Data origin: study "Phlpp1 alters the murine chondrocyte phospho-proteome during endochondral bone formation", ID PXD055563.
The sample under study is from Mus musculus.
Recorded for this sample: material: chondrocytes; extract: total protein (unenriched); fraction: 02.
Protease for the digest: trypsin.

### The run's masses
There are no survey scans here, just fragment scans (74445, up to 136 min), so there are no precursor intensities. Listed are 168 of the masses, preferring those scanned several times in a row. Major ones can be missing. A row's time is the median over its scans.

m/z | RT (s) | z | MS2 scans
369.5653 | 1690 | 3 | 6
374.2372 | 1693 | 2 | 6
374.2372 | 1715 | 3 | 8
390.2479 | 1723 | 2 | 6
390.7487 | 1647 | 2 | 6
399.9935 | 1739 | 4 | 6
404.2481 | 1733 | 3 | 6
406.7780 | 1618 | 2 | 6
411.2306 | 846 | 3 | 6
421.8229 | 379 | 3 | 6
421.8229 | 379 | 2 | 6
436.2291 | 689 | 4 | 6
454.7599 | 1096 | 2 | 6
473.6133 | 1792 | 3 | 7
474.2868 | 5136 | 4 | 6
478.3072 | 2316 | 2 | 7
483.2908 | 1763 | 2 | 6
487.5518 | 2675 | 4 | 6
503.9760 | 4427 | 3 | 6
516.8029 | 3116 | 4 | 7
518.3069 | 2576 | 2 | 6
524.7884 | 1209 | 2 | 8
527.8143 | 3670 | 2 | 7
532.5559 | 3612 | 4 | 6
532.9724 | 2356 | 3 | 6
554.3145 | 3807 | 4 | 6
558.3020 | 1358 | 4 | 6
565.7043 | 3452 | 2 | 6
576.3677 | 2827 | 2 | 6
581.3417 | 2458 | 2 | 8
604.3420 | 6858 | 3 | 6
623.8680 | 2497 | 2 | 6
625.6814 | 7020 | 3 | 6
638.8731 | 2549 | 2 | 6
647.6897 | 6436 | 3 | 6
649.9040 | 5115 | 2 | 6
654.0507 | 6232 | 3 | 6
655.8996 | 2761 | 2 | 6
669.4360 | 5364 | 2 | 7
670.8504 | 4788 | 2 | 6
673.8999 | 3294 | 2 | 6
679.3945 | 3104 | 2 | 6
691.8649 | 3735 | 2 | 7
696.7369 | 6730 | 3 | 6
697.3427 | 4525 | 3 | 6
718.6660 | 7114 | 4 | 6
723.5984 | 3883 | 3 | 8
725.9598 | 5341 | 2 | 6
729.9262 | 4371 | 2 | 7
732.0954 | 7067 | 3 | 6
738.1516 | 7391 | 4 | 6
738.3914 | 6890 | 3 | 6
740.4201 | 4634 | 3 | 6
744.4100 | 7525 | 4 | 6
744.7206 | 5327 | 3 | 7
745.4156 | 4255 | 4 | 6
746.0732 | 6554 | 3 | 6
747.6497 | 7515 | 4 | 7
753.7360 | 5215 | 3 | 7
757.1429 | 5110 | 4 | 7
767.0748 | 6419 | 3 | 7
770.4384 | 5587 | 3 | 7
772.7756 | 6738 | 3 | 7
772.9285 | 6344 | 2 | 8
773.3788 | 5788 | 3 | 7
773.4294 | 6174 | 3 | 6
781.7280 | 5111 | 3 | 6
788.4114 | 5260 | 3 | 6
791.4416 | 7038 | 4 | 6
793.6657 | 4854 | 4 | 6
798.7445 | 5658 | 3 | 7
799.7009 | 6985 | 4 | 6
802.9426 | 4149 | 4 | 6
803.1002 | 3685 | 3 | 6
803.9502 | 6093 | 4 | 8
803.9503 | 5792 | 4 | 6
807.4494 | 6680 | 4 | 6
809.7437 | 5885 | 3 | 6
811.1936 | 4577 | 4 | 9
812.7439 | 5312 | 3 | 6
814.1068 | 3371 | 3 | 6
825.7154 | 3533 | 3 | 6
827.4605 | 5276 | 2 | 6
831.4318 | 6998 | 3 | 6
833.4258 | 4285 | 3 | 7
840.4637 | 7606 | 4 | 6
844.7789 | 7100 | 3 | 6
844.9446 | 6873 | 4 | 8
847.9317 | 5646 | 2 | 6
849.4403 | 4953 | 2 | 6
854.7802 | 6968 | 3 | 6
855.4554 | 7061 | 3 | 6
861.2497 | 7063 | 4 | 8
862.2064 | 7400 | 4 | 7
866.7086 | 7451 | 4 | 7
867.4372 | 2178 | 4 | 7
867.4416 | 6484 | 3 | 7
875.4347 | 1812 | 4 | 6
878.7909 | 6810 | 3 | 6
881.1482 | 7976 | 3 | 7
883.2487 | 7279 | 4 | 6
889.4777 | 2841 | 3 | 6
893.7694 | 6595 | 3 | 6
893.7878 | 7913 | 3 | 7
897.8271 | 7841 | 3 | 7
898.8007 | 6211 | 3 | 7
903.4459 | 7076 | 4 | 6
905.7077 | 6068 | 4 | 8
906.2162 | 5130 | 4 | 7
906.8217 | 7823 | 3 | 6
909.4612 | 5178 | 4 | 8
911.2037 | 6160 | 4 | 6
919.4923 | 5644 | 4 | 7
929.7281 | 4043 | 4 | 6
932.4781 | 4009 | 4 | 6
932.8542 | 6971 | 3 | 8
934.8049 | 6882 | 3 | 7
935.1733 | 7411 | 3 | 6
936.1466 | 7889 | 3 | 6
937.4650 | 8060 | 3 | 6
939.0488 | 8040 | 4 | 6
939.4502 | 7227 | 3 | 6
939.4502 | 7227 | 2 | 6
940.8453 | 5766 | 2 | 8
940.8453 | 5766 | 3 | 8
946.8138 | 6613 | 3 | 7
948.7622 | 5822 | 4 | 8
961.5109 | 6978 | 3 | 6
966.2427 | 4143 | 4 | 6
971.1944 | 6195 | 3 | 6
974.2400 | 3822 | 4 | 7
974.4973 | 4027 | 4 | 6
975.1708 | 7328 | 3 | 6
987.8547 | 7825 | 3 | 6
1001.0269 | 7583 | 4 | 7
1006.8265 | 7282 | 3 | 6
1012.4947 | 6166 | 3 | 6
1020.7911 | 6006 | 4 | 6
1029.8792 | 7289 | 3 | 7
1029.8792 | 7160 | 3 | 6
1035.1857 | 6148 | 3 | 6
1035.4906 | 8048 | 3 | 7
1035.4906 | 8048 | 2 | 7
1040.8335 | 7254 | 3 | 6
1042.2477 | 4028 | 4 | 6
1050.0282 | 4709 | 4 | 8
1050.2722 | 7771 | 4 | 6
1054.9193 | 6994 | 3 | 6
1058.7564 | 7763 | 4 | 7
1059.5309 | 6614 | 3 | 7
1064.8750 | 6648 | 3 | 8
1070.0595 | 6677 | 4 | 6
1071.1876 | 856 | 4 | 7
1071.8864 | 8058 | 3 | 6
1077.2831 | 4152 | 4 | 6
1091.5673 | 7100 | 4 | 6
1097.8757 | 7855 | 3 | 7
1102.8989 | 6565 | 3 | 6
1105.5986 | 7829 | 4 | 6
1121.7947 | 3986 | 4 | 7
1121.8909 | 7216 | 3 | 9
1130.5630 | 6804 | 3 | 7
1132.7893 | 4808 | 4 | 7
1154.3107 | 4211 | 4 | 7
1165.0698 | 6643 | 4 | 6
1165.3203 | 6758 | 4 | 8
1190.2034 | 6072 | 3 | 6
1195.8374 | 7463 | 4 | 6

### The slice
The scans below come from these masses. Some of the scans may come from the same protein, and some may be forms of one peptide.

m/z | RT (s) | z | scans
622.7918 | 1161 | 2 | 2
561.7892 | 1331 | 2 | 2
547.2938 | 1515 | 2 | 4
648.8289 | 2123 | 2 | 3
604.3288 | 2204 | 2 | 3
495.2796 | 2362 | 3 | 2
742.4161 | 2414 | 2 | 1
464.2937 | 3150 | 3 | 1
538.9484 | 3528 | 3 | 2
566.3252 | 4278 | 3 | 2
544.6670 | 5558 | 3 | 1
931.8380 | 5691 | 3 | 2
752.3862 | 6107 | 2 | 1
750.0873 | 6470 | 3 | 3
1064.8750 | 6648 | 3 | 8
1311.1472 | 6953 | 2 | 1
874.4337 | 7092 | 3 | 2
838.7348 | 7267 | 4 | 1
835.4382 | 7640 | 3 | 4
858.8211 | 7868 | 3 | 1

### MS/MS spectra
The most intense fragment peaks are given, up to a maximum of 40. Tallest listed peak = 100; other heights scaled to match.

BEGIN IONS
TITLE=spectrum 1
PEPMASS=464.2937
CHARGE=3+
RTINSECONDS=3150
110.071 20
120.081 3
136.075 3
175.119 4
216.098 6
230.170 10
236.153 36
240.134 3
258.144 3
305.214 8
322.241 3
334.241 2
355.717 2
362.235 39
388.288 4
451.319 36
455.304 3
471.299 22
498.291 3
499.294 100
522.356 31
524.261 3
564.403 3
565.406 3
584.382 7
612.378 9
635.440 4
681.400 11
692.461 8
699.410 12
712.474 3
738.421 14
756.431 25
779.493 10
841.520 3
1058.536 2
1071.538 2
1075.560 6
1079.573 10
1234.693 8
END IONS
Ions assigned: y1 +K[+304.2071] at 451.319 | y2 +A at 522.356 | y3 +L at 635.440 | y4 +G at 692.461 | y5 +S at 779.493 | b1 +[+304.2071]-G at 362.235 | b2 +H at 499.294 | b3 +L at 612.378 | b4 +S at 699.410 | b5 +G at 756.431 | b4-H2O at 681.400 | b5-H2O at 738.421 | a1 at 334.241 | a2 at 471.299 | a3 at 584.382 | int LSG-H2O at 240.134 | int LSG at 258.144 | H immonium at 110.071 | whole tag at 305.214
Peptide call: [+304.2071]-GHLSGLAK[+304.2071] [99%]
Source protein: Plectin (Plec, Q9QXS1)

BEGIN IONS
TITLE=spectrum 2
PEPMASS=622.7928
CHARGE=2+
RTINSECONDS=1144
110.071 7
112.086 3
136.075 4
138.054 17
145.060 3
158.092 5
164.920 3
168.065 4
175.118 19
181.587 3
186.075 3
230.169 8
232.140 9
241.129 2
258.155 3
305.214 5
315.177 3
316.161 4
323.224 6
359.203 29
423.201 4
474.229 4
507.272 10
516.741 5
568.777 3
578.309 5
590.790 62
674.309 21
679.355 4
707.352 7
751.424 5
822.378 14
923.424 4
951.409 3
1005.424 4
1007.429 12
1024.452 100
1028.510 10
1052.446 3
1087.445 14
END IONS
Ions assigned: y1 +R at 175.118 | y3 +TM[+15.9949] at 423.201 | b2 +[+304.2071]-SN[+0.9840] at 507.272 | b3 +A at 578.309 | b4 +E at 707.352 | b5 +D at 822.378 | b6 +T at 923.424 | y1-NH3 at 158.092 | y2-CH4SO at 258.155 | y3-CH4SO at 359.203 | y4-CH4SO at 474.229 | y6-CH4SO at 674.309 | b7-H2O at 1052.446 | a4 at 679.355 | precursor-CH4SO^2 at 590.790 | R-NH3 immonium at 112.086 | whole tag at 305.214
Peptide call: [+304.2071]-SN[+0.9840]AEDTM[+15.9949]R [95%]
Source protein: Plectin (Plec, Q9QXS1)

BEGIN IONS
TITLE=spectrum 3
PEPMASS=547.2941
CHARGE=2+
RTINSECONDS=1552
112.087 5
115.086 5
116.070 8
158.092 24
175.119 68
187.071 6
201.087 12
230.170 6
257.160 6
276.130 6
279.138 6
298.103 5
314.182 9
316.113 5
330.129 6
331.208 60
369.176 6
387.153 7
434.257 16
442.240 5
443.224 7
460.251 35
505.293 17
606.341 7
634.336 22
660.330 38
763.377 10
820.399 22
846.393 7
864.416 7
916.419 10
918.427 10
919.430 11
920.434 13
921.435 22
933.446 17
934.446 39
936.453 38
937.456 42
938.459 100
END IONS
Ions assigned: y1 +R at 175.119 | y3 +GV at 331.208 | y4 +E at 460.251 | y6 +AE at 660.330 | b1 +[+304.2071]-E at 434.257 | b2 +A at 505.293 | b3 +E at 634.336 | b4 +E at 763.377 | b5 +G at 820.399 | y1-NH3 at 158.092 | y2-NH3 at 257.160 | y3-NH3 at 314.182 | y4-H2O at 442.240 | y4-NH3 at 443.224 | a3 at 606.341 | int EG at 187.071 | int AE at 201.087 | int EEG-H2O at 298.103 | int EEG at 316.113 | int AEE at 330.129 | int AEEG at 387.153 | R-NH3 immonium at 112.087
Peptide call: [+304.2071]-EAEEGVR [99%]
Source protein: Plectin (Plec, Q9QXS1)

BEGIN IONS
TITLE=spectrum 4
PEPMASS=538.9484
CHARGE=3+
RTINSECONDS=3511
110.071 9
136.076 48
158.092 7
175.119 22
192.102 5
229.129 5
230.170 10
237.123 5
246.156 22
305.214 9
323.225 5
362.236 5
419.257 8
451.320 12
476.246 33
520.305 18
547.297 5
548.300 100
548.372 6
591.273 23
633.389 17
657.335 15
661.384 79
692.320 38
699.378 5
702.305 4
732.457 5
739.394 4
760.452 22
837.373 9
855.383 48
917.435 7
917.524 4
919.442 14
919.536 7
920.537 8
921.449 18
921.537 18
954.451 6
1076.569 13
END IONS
Ions assigned: y1 +R at 175.119 | y2 +A at 246.156 | y4 +TE at 476.246 | y5 +D at 591.273 | y6 +T at 692.320 | y7 +Y at 855.383 | y8 +V at 954.451 | b1 +[+304.2071]-G at 362.236 | b2 +G at 419.257 | b3 +E at 548.300 | b4 +L at 661.384 | b5 +V at 760.452 | y1-NH3 at 158.092 | y2-NH3 at 229.129 | y7-H2O at 837.373 | a3 at 520.305 | a4 at 633.389 | a5 at 732.457 | Y immonium at 136.076 | whole tag at 305.214
Peptide call: [+304.2071]-GGELVYTDTEAR [99%]
Source protein: Plectin (Plec, Q9QXS1)

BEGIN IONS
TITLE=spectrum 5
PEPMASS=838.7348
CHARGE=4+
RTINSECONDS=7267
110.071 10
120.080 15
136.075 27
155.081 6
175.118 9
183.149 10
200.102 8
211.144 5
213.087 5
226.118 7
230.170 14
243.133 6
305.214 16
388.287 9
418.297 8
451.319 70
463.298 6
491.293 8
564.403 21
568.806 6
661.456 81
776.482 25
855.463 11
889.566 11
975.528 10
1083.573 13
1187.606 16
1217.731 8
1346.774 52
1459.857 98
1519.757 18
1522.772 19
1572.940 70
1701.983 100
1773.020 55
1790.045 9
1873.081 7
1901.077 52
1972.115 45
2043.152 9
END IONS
Ions assigned: y1 +K[+304.2071] at 451.319 | y2 +I at 564.403 | y3 +P at 661.456 | y4 +D at 776.482 | y5 +I at 889.566 | b9 at 1217.731 | b10 +E at 1346.774 | b11 +L at 1459.857 | b12 +L at 1572.940 | b13 +E at 1701.983 | b14 +A at 1773.020 | b15 +Q at 1901.077 | b16 +A at 1972.115 | b17 +A at 2043.152 | a15 at 1873.081 | int PG at 155.081 | int PI-CO at 183.149 | int AQ at 200.102 | int PI at 211.144 | int DP at 213.087 | int EL at 243.133 | F immonium at 120.080 | Y immonium at 136.075 | whole tag at 305.214
Peptide call: [+304.2071]-GIIRPGTAFELLEAQAATGYVIDPIK[+304.2071] [98%]
Source protein: Plectin (Plec, Q9QXS1)

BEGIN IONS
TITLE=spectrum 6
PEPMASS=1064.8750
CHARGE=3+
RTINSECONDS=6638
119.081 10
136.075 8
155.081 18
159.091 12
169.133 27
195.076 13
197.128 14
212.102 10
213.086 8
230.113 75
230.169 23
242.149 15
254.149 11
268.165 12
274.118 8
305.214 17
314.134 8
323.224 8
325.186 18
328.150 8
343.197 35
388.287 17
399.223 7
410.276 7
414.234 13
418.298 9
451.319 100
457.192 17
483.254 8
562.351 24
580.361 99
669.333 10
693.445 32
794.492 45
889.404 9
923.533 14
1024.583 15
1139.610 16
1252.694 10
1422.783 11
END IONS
Ions assigned: y1 +K[+304.2071] at 451.319 | y2 +E at 580.361 | y3 +L at 693.445 | y4 +T at 794.492 | y5 +E at 923.533 | y6 +T at 1024.583 | y7 +D at 1139.610 | y8 +L at 1252.694 | b2 +TQ at 230.113 | b3 +L at 343.197 | b4 +A at 414.234 | b8 at 889.404 | y2-H2O at 562.351 | b2-H2O at 212.102 | b2-NH3 at 213.086 | b3-H2O at 325.186 | b5-H2O at 483.254 | b6-H2O at 669.333 | int GP at 155.081 | int PV-CO at 169.133 | int PV at 197.128 | int QL at 242.149 | int GPV at 254.149 | int PVA at 268.165 | int SW at 274.118 | int DPT at 314.134 | int PTE at 328.150 | int GILD at 399.223 | int PTEE at 457.192 | W immonium at 159.091 | whole tag at 305.214
Peptide call: TQLASWSDPTEETGPVAGILDTETLEK[+304.2071] [99%]
Source protein: Plectin (Plec, Q9QXS1)

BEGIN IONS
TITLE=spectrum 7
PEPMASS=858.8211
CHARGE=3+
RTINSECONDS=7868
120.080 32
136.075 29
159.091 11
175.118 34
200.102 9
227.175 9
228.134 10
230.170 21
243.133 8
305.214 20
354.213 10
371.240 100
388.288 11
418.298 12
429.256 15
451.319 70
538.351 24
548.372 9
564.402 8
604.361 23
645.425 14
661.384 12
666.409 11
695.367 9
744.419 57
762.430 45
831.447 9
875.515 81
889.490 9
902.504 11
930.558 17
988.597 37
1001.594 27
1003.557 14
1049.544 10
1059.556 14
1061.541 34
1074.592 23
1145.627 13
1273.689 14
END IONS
Ions assigned: y1 +R at 175.118 | y3 +PV at 371.240 | y8 at 902.504 | y9 +T at 1003.557 | y10 +A at 1074.592 | y11 +A at 1145.627 | y12 +Q at 1273.689 | b4 at 661.384 | b5 +T at 762.430 | b6 +L at 875.515 | b7 +L at 988.597 | y3-NH3 at 354.213 | b5-H2O at 744.419 | int AQ at 200.102 | int LL at 227.175 | int LE at 243.133 | F immonium at 120.080 | whole tag at 305.214
Peptide call: [+304.2071]-PSTATLLLEAQAATGFLVDPVR [99%]
Source protein: Plectin (Plec, Q9QXS1)

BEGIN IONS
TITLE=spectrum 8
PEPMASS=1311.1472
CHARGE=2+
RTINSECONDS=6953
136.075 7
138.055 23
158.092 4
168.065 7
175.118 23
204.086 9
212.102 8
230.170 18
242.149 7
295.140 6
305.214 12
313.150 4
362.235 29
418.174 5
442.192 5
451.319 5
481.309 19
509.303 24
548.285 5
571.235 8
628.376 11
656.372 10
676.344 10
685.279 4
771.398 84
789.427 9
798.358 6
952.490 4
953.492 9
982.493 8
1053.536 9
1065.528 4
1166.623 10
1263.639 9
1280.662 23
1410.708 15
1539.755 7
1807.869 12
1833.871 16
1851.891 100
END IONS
Ions assigned: y1 +R at 175.118 | y4 +LME at 548.285 | y5 +Q at 676.344 | y6 +L at 789.427 | y7 +Y at 952.490 | y8 +T at 1053.536 | y9 +L at 1166.623 | y10 +N at 1280.662 | b1 +[+304.2071]-G at 362.235 | b2 +F at 509.303 | b3 +F at 656.372 | b4 +D at 771.398 | b6 +PN at 982.493 | y1-NH3 at 158.092 | y3-NH3 at 418.174 | y10-NH3 at 1263.639 | y15-NH3 at 1833.871 | b7-H2O at 1065.528 | a2 at 481.309 | a3 at 628.376 | int PN at 212.102 | int LQ at 242.149 | int PNT-H2O at 295.140 | int PNT at 313.150 | int PNTE at 442.192 | int PNTEE at 571.235 | int PNTEEN at 685.279 | Y immonium at 136.075 | whole tag at 305.214
Peptide call: [+304.2071]-GFFDPNTEENLTYLQLMER [99%]
Source protein: Plectin (Plec, Q9QXS1)

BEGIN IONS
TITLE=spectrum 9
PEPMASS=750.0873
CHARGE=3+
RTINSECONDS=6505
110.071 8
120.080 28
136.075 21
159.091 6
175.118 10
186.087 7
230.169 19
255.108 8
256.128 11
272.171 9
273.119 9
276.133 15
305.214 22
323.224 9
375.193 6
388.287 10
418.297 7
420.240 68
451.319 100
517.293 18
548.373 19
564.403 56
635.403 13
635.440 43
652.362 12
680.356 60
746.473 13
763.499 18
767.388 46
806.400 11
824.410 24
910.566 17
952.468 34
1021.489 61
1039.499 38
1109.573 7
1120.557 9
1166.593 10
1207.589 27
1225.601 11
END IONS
Ions assigned: y1 +K[+304.2071] at 451.319 | y2 +L at 564.403 | y3 +A at 635.440 | y4 +Q at 763.499 | y5 +F at 910.566 | b1 +[+304.2071]-D at 420.240 | b2 +P at 517.293 | b3 +Y at 680.356 | b4 +S at 767.388 | b5 +G at 824.410 | b6 +Q at 952.468 | b7 +S at 1039.499 | b9 +VS at 1225.601 | y4-NH3 at 746.473 | b5-H2O at 806.400 | b7-H2O at 1021.489 | b8-H2O at 1120.557 | b9-H2O at 1207.589 | a3 at 652.362 | int GQ at 186.087 | int SGQ-H2O at 255.108 | int SGQ at 273.119 | int FQ at 276.133 | F immonium at 120.080 | Y immonium at 136.075 | whole tag at 305.214
Peptide call: [+304.2071]-DPYSGQSVSLFQALK[+304.2071] [99%]
Source protein: Plectin (Plec, Q9QXS1)

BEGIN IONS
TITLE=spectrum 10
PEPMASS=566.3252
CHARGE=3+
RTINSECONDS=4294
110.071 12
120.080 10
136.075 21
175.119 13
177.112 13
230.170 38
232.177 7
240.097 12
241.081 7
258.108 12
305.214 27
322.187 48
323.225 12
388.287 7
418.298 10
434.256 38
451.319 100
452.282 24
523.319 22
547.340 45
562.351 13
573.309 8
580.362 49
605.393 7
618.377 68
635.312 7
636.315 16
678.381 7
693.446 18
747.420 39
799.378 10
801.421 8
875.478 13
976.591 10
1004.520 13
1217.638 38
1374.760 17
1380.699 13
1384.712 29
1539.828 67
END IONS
Ions assigned: y1 +K[+304.2071] at 451.319 | y2 +E at 580.362 | y3 +L at 693.446 | b1 +[+304.2071]-E at 434.256 | b2 +L at 547.340 | b3 +A at 618.377 | b4 +E at 747.420 | b5 +Q at 875.478 | b6 +E at 1004.520 | y2-H2O at 562.351 | int EQ-H2O at 240.097 | int EQ at 258.108 | whole tag at 305.214
Peptide call: [+304.2071]-ELAEQELEK[+304.2071] [99%]
Source protein: Plectin (Plec, Q9QXS1)
Probable co-eluting peptide: [+304.2071]-SEDYVDIVQGNR (3+, m/z 566.96): y1 at 175.119 | y5 at 573.309 | b3 at 636.315 | b4 at 799.378 | y7 at 801.421

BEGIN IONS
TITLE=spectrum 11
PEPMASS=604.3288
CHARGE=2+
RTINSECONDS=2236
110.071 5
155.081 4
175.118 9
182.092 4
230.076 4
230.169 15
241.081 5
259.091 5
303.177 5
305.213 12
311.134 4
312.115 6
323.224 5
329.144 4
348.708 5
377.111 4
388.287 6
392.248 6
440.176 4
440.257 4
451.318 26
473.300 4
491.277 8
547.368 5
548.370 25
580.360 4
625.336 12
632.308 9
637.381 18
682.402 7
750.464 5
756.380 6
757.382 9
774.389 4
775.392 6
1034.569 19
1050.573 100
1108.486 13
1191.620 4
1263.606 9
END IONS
Ions assigned: y1 +K[+304.2071] at 451.318 | y2 +E at 580.360 | y3 +G at 637.381 | y4 +I at 750.464 | y5^2 +E at 440.257 | b3 +QAE at 329.144 | b2-H2O at 182.092 | b3-H2O at 311.134 | b3-NH3 at 312.115 | b4-H2O at 440.176 | whole tag at 305.213
Peptide call: QAEEIGEK[+304.2071] [99%]
Source protein: Plectin (Plec, Q9QXS1)

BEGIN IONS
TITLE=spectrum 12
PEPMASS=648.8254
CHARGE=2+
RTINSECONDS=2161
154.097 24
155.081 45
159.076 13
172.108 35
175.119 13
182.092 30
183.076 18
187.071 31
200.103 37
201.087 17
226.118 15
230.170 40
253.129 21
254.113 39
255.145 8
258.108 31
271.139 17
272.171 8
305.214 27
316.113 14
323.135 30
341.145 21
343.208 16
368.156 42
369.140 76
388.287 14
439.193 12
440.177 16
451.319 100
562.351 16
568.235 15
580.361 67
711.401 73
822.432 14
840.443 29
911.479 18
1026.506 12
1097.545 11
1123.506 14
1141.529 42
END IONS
Ions assigned: y1 +K[+304.2071] at 451.319 | y2 +E at 580.361 | y3 +M at 711.401 | y4 +E at 840.443 | y5 +A at 911.479 | y6 +D at 1026.506 | y7 +A at 1097.545 | b2 +QA at 200.103 | b3 +A at 271.139 | y2-H2O at 562.351 | y4-H2O at 822.432 | b2-H2O at 182.092 | b2-NH3 at 183.076 | b3-H2O at 253.129 | b3-NH3 at 254.113 | b4-H2O at 368.156 | b4-NH3 at 369.140 | b5-H2O at 439.193 | b5-NH3 at 440.177 | b6-H2O at 568.235 | a2 at 172.108 | int AD-CO at 159.076 | int AD at 187.071 | int AE at 201.087 | int AAD at 258.108 | int DAE at 316.113 | whole tag at 305.214
Peptide call: QAADAEMEK[+304.2071] [99%]
Source protein: Plectin (Plec, Q9QXS1)

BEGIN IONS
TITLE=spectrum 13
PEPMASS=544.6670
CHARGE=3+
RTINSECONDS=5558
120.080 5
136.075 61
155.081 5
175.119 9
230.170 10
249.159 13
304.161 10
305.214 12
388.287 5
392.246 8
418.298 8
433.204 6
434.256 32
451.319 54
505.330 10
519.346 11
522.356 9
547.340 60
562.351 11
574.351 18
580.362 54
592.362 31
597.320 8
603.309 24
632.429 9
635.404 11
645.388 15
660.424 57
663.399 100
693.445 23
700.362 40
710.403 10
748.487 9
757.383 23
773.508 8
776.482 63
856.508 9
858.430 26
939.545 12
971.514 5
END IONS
Ions assigned: y1 +K[+304.2071] at 451.319 | y2 +E at 580.362 | y3 +L at 693.445 | y4 +Y at 856.508 | b1 +[+304.2071]-S at 392.246 | b2 +L at 505.330 | b3 +S at 592.362 | b4 +A at 663.399 | b5 +I at 776.482 | b6 +Y at 939.545 | y2-H2O at 562.351 | b3-H2O at 574.351 | b4-H2O at 645.388 | a4 at 635.404 | a5 at 748.487 | Y immonium at 136.075 | whole tag at 305.214
Peptide call: [+304.2071]-SLSAIYLEK[+304.2071] [99%]
Source protein: Plectin (Plec, Q9QXS1)
Probable co-eluting peptide: [+304.2071]-ELLLTGPGLEER (3+, m/z 544.32): y1 at 175.119 | y2 at 304.161 | y3 at 433.204 | b2 at 547.340 | y5 at 603.309 | b3 at 660.424 | y6 at 700.362 | y7 at 757.383 | b4 at 773.508 | y8 at 858.430 | y9 at 971.514

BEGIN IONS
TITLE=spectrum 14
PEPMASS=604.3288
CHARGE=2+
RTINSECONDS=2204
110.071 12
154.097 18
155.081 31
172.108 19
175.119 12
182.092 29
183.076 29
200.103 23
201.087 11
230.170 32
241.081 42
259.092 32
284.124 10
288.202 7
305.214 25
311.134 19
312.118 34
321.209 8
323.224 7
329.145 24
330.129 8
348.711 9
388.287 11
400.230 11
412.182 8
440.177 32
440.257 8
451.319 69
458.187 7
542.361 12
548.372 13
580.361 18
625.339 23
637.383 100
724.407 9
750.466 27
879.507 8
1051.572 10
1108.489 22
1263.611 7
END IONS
The same precursor as scan 11. Recurring here: that scan's b3, y1, y2, y3, y4 and y5^2.
Ions assigned: y1 +K[+304.2071] at 451.319 | y2 +E at 580.361 | y3 +G at 637.383 | y4 +I at 750.466 | y5 +E at 879.507 | y5^2 at 440.257 | b2 +QA at 200.103 | b3 +E at 329.145 | b4 +E at 458.187 | b2-H2O at 182.092 | b2-NH3 at 183.076 | b3-H2O at 311.134 | b3-NH3 at 312.118 | b4-H2O at 440.177 | a2 at 172.108 | int AE at 201.087 | int EE-H2O at 241.081 | int EE at 259.092 | int AEE at 330.129 | whole tag at 305.214
Peptide call: QAEEIGEK[+304.2071] [99%]
Source protein: Plectin (Plec, Q9QXS1)

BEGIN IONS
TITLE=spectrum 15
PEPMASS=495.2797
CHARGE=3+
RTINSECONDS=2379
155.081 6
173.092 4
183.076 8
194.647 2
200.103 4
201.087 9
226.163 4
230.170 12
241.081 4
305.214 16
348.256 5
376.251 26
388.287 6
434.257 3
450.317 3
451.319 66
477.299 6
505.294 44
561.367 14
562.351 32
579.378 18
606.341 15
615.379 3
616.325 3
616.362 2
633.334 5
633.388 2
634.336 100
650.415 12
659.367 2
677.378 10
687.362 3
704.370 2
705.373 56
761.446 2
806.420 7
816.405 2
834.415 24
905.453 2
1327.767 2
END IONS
Ions assigned: y1 +K[+304.2071] at 451.319 | y1^2 at 226.163 | y2 +Q at 579.378 | y3 +A at 650.415 | b1 +[+304.2071]-A at 376.251 | b2 +E at 505.294 | b3 +E at 634.336 | b4 +A at 705.373 | b5 +E at 834.415 | b6 +A at 905.453 | y2-H2O at 561.367 | y2-NH3 at 562.351 | y3-NH3 at 633.388 | y4-H2O at 761.446 | b3-H2O at 616.325 | b4-H2O at 687.362 | b5-H2O at 816.405 | a1 at 348.256 | a2 at 477.299 | a3 at 606.341 | a4 at 677.378 | a5 at 806.420 | int EA-CO at 173.092 | int EA-H2O at 183.076 | int AQ at 200.103 | int EA at 201.087 | whole tag at 305.214
Peptide call: [+304.2071]-AEEAEAQK[+304.2071] [99%]
Source protein: Plectin (Plec, Q9QXS1)

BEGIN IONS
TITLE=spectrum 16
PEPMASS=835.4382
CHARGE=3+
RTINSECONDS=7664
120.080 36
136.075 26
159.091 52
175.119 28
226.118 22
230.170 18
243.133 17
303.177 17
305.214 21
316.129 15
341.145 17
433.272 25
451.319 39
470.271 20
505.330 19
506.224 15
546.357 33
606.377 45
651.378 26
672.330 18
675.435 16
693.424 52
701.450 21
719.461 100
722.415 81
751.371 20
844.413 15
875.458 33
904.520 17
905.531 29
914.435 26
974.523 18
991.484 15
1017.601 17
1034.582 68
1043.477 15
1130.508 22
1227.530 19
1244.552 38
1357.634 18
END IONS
Ions assigned: y1 +R at 175.119 | y2 +Q at 303.177 | y6 at 751.371 | y7 +Y at 914.435 | y8 +E at 1043.477 | y9 +S at 1130.508 | y10 +N at 1244.552 | y11 +I at 1357.634 | b2 +[+304.2071]-TV at 505.330 | b3 +T at 606.377 | b4 +I at 719.461 | b5 +W at 905.531 | b6 +E at 1034.582 | y10-NH3 at 1227.530 | y16-H2O^2 at 991.484 | b4-H2O at 701.450 | int EI at 243.133 | int WE at 316.129 | F immonium at 120.080 | Y immonium at 136.075 | W immonium at 159.091 | whole tag at 305.214
Peptide call: [+304.2071]-TVTIWEIINSEYFTAEQR [99%]
Source protein: Plectin (Plec, Q9QXS1)
Probable co-eluting peptide: [+304.2071]-AGFAALQLEYFFTAGPDEVR (3+, m/z 836.10): b2 at 433.272 | b4 at 651.378 | y6 at 672.330 | b5 at 722.415 | y8 at 844.413

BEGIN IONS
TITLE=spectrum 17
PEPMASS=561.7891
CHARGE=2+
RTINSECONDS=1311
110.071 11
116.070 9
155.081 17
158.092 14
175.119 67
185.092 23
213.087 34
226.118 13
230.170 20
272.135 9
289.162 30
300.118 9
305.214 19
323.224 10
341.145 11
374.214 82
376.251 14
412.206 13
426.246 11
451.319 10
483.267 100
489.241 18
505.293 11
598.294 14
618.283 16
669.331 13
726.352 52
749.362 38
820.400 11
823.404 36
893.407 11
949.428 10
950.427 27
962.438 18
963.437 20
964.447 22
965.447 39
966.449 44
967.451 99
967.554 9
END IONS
Ions assigned: y1 +R at 175.119 | y3 +AQ at 374.214 | y4 +D at 489.241 | y5 +E at 618.283 | b1 +[+304.2071]-A at 376.251 | b2 +E at 505.293 | b4 +ED at 749.362 | b5 +A at 820.400 | y1-NH3 at 158.092 | whole tag at 305.214
Peptide call: [+304.2071]-AEEDAQR [99%]
Source protein: Plectin (Plec, Q9QXS1)

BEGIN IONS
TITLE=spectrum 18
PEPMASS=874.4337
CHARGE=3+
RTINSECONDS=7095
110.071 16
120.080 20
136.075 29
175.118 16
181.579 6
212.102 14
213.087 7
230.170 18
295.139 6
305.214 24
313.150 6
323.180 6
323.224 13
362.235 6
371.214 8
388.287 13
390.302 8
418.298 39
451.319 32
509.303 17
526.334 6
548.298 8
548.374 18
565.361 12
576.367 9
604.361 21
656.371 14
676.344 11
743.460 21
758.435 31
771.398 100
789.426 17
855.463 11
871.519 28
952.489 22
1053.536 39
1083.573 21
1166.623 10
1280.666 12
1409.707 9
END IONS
Same neutral mass as scan 8, at another charge, but 2 min later. The peaks in common include scan 8's b4, y1, y5, y6, y7, y8, y9 and y10.
Ions assigned: y1 +R at 175.118 | y5 at 676.344 | y6 +L at 789.426 | y7 +Y at 952.489 | y8 +T at 1053.536 | y9 +L at 1166.623 | y10 +N at 1280.666 | y11 +E at 1409.707 | b1 +[+304.2071]-G at 362.235 | b2 +F at 509.303 | b3 +F at 656.371 | b4 +D at 771.398 | int PN at 212.102 | int DP at 213.087 | int PNT-H2O at 295.139 | int PNT at 313.150 | F immonium at 120.080 | Y immonium at 136.075 | whole tag at 305.214
Peptide call: [+304.2071]-GFFDPNTEENLTYLQLMER [99%]
Source protein: Plectin (Plec, Q9QXS1)

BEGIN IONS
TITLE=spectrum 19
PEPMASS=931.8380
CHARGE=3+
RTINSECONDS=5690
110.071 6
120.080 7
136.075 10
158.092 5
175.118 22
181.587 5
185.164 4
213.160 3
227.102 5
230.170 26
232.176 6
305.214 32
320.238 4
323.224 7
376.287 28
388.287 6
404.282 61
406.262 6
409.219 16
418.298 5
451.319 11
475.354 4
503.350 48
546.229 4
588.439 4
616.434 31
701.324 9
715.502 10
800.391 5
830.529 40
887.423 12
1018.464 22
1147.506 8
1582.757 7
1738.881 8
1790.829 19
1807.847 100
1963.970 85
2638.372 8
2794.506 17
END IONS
Ions assigned: y1 +R at 175.118 | y3 +AY at 409.219 | y5 +YE at 701.324 | y6 +V at 800.391 | y7 +S at 887.423 | y8 +M at 1018.464 | y9 +E at 1147.506 | y14 at 1963.970 | b1 +[+304.2071]-V at 404.282 | b2 +V at 503.350 | b3 +I at 616.434 | b4 +V at 715.502 | b5 +D at 830.529 | y1-NH3 at 158.092 | a1 at 376.287 | a2 at 475.354 | a3 at 588.439 | int VI-CO at 185.164 | int VI at 213.160 | int PE at 227.102 | Y immonium at 136.075 | whole tag at 305.214
Peptide call: [+304.2071]-VVIVDPETGK[+304.2071]EMSVYEAYR [99%]
Source protein: Plectin (Plec, Q9QXS1)

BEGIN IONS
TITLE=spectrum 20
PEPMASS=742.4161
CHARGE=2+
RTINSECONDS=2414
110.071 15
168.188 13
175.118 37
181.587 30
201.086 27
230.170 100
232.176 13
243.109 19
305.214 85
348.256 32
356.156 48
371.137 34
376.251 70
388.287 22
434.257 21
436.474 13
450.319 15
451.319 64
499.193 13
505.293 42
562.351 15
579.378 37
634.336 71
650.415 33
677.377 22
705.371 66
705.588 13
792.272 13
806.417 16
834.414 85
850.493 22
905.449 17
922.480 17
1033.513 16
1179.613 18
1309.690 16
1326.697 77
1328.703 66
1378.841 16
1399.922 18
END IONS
Same neutral mass as scan 15, in a different charge state. Shared peaks include that scan's b2, b3, b4, b5, b6, y1, y2 and y3.
Ions assigned: y1 +K[+304.2071] at 451.319 | y2 +Q at 579.378 | y3 +A at 650.415 | y5 +AE at 850.493 | b1 +[+304.2071]-A at 376.251 | b2 +E at 505.293 | b3 +E at 634.336 | b4 +A at 705.371 | b5 +E at 834.414 | b6 +A at 905.449 | b7 +Q at 1033.513 | y2-NH3 at 562.351 | a1 at 348.256 | a4 at 677.377 | a5 at 806.417 | int EA at 201.086 | whole tag at 305.214
Peptide call: [+304.2071]-AEEAEAQK[+304.2071] [99%]
Source protein: Plectin (Plec, Q9QXS1)

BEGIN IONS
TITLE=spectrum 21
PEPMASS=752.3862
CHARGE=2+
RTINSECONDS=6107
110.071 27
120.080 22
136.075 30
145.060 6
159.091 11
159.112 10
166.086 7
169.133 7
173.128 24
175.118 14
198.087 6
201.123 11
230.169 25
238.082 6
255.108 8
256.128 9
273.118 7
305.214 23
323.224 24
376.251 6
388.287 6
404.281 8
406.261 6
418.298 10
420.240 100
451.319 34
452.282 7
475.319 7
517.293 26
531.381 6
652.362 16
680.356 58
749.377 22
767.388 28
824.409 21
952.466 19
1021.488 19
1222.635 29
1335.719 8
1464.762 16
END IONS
Against scan 9, the neutral mass is about 744.48 Da lighter. The peaks in common include that scan's b1, b2, b3, b4, b5 and b6. Shifted by that mass: that scan's y5 to 166.086 (y1 here).
Ions assigned: y1 +F at 166.086 | b1 +[+304.2071]-D at 420.240 | b2 +P at 517.293 | b3 +Y at 680.356 | b4 +S at 767.388 | b5 +G at 824.409 | b6 +Q at 952.466 | b4-H2O at 749.377 | b7-H2O at 1021.488 | a3 at 652.362 | int SG at 145.060 | int SL-CO at 173.128 | int SL at 201.123 | int SGQ-H2O at 255.108 | int SGQ at 273.118 | F immonium at 120.080 | Y immonium at 136.075 | whole tag at 305.214
Peptide call: [+304.2071]-DPYSGQSVSLF [99%]
Source protein: Plectin (Plec, Q9QXS1)

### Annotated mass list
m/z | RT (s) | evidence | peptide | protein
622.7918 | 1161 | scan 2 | [+304.2071]-SN[+0.9840]AEDTM[+15.9949]R | Plec
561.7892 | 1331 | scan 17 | [+304.2071]-AEEDAQR | Plec
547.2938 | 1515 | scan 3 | [+304.2071]-EAEEGVR | Plec
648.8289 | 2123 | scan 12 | QAADAEMEK[+304.2071] | Plec
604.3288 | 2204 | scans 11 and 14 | QAEEIGEK[+304.2071] | Plec
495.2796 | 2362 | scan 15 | [+304.2071]-AEEAEAQK[+304.2071] | Plec
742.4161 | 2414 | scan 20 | [+304.2071]-AEEAEAQK[+304.2071] | Plec
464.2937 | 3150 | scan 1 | [+304.2071]-GHLSGLAK[+304.2071] | Plec
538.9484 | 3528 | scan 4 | [+304.2071]-GGELVYTDTEAR | Plec
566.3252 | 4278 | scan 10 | [+304.2071]-ELAEQELEK[+304.2071] | Plec
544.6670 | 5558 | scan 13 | [+304.2071]-SLSAIYLEK[+304.2071] | Plec
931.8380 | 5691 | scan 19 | [+304.2071]-VVIVDPETGK[+304.2071]EMSVYEAYR | Plec
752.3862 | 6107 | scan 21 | [+304.2071]-DPYSGQSVSLF | Plec
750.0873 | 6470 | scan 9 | [+304.2071]-DPYSGQSVSLFQALK[+304.2071] | Plec
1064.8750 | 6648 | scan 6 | TQLASWSDPTEETGPVAGILDTETLEK[+304.2071] | Plec
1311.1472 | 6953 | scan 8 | [+304.2071]-GFFDPNTEENLTYLQLMER | Plec
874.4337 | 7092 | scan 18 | [+304.2071]-GFFDPNTEENLTYLQLMER | Plec
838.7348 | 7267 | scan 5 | [+304.2071]-GIIRPGTAFELLEAQAATGYVIDPIK[+304.2071] | Plec
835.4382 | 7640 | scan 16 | [+304.2071]-TVTIWEIINSEYFTAEQR | Plec
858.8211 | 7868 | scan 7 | [+304.2071]-PSTATLLLEAQAATGFLVDPVR | Plec

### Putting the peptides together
- Scans 1, 2, 3, 4, 5, 6, 7, 8, 9, 10, 11, 12, 13, 14, 15, 16, 17, 18, 19, 20 and 21: 18 peptides of Plectin (Plec, Q9QXS1). These scans cover residues 924-931, 1224-1232, 1627-1634, 1833-1841, 2098-2105, 2306-2314, 2544-2550, 2554-2561, 2706-2712, 3035-3046, 3065-3082, 3251-3265, 3526-3547, 4100-4125, 4233-4251, 4285-4303 and 4409-4435 of its 4691 residues.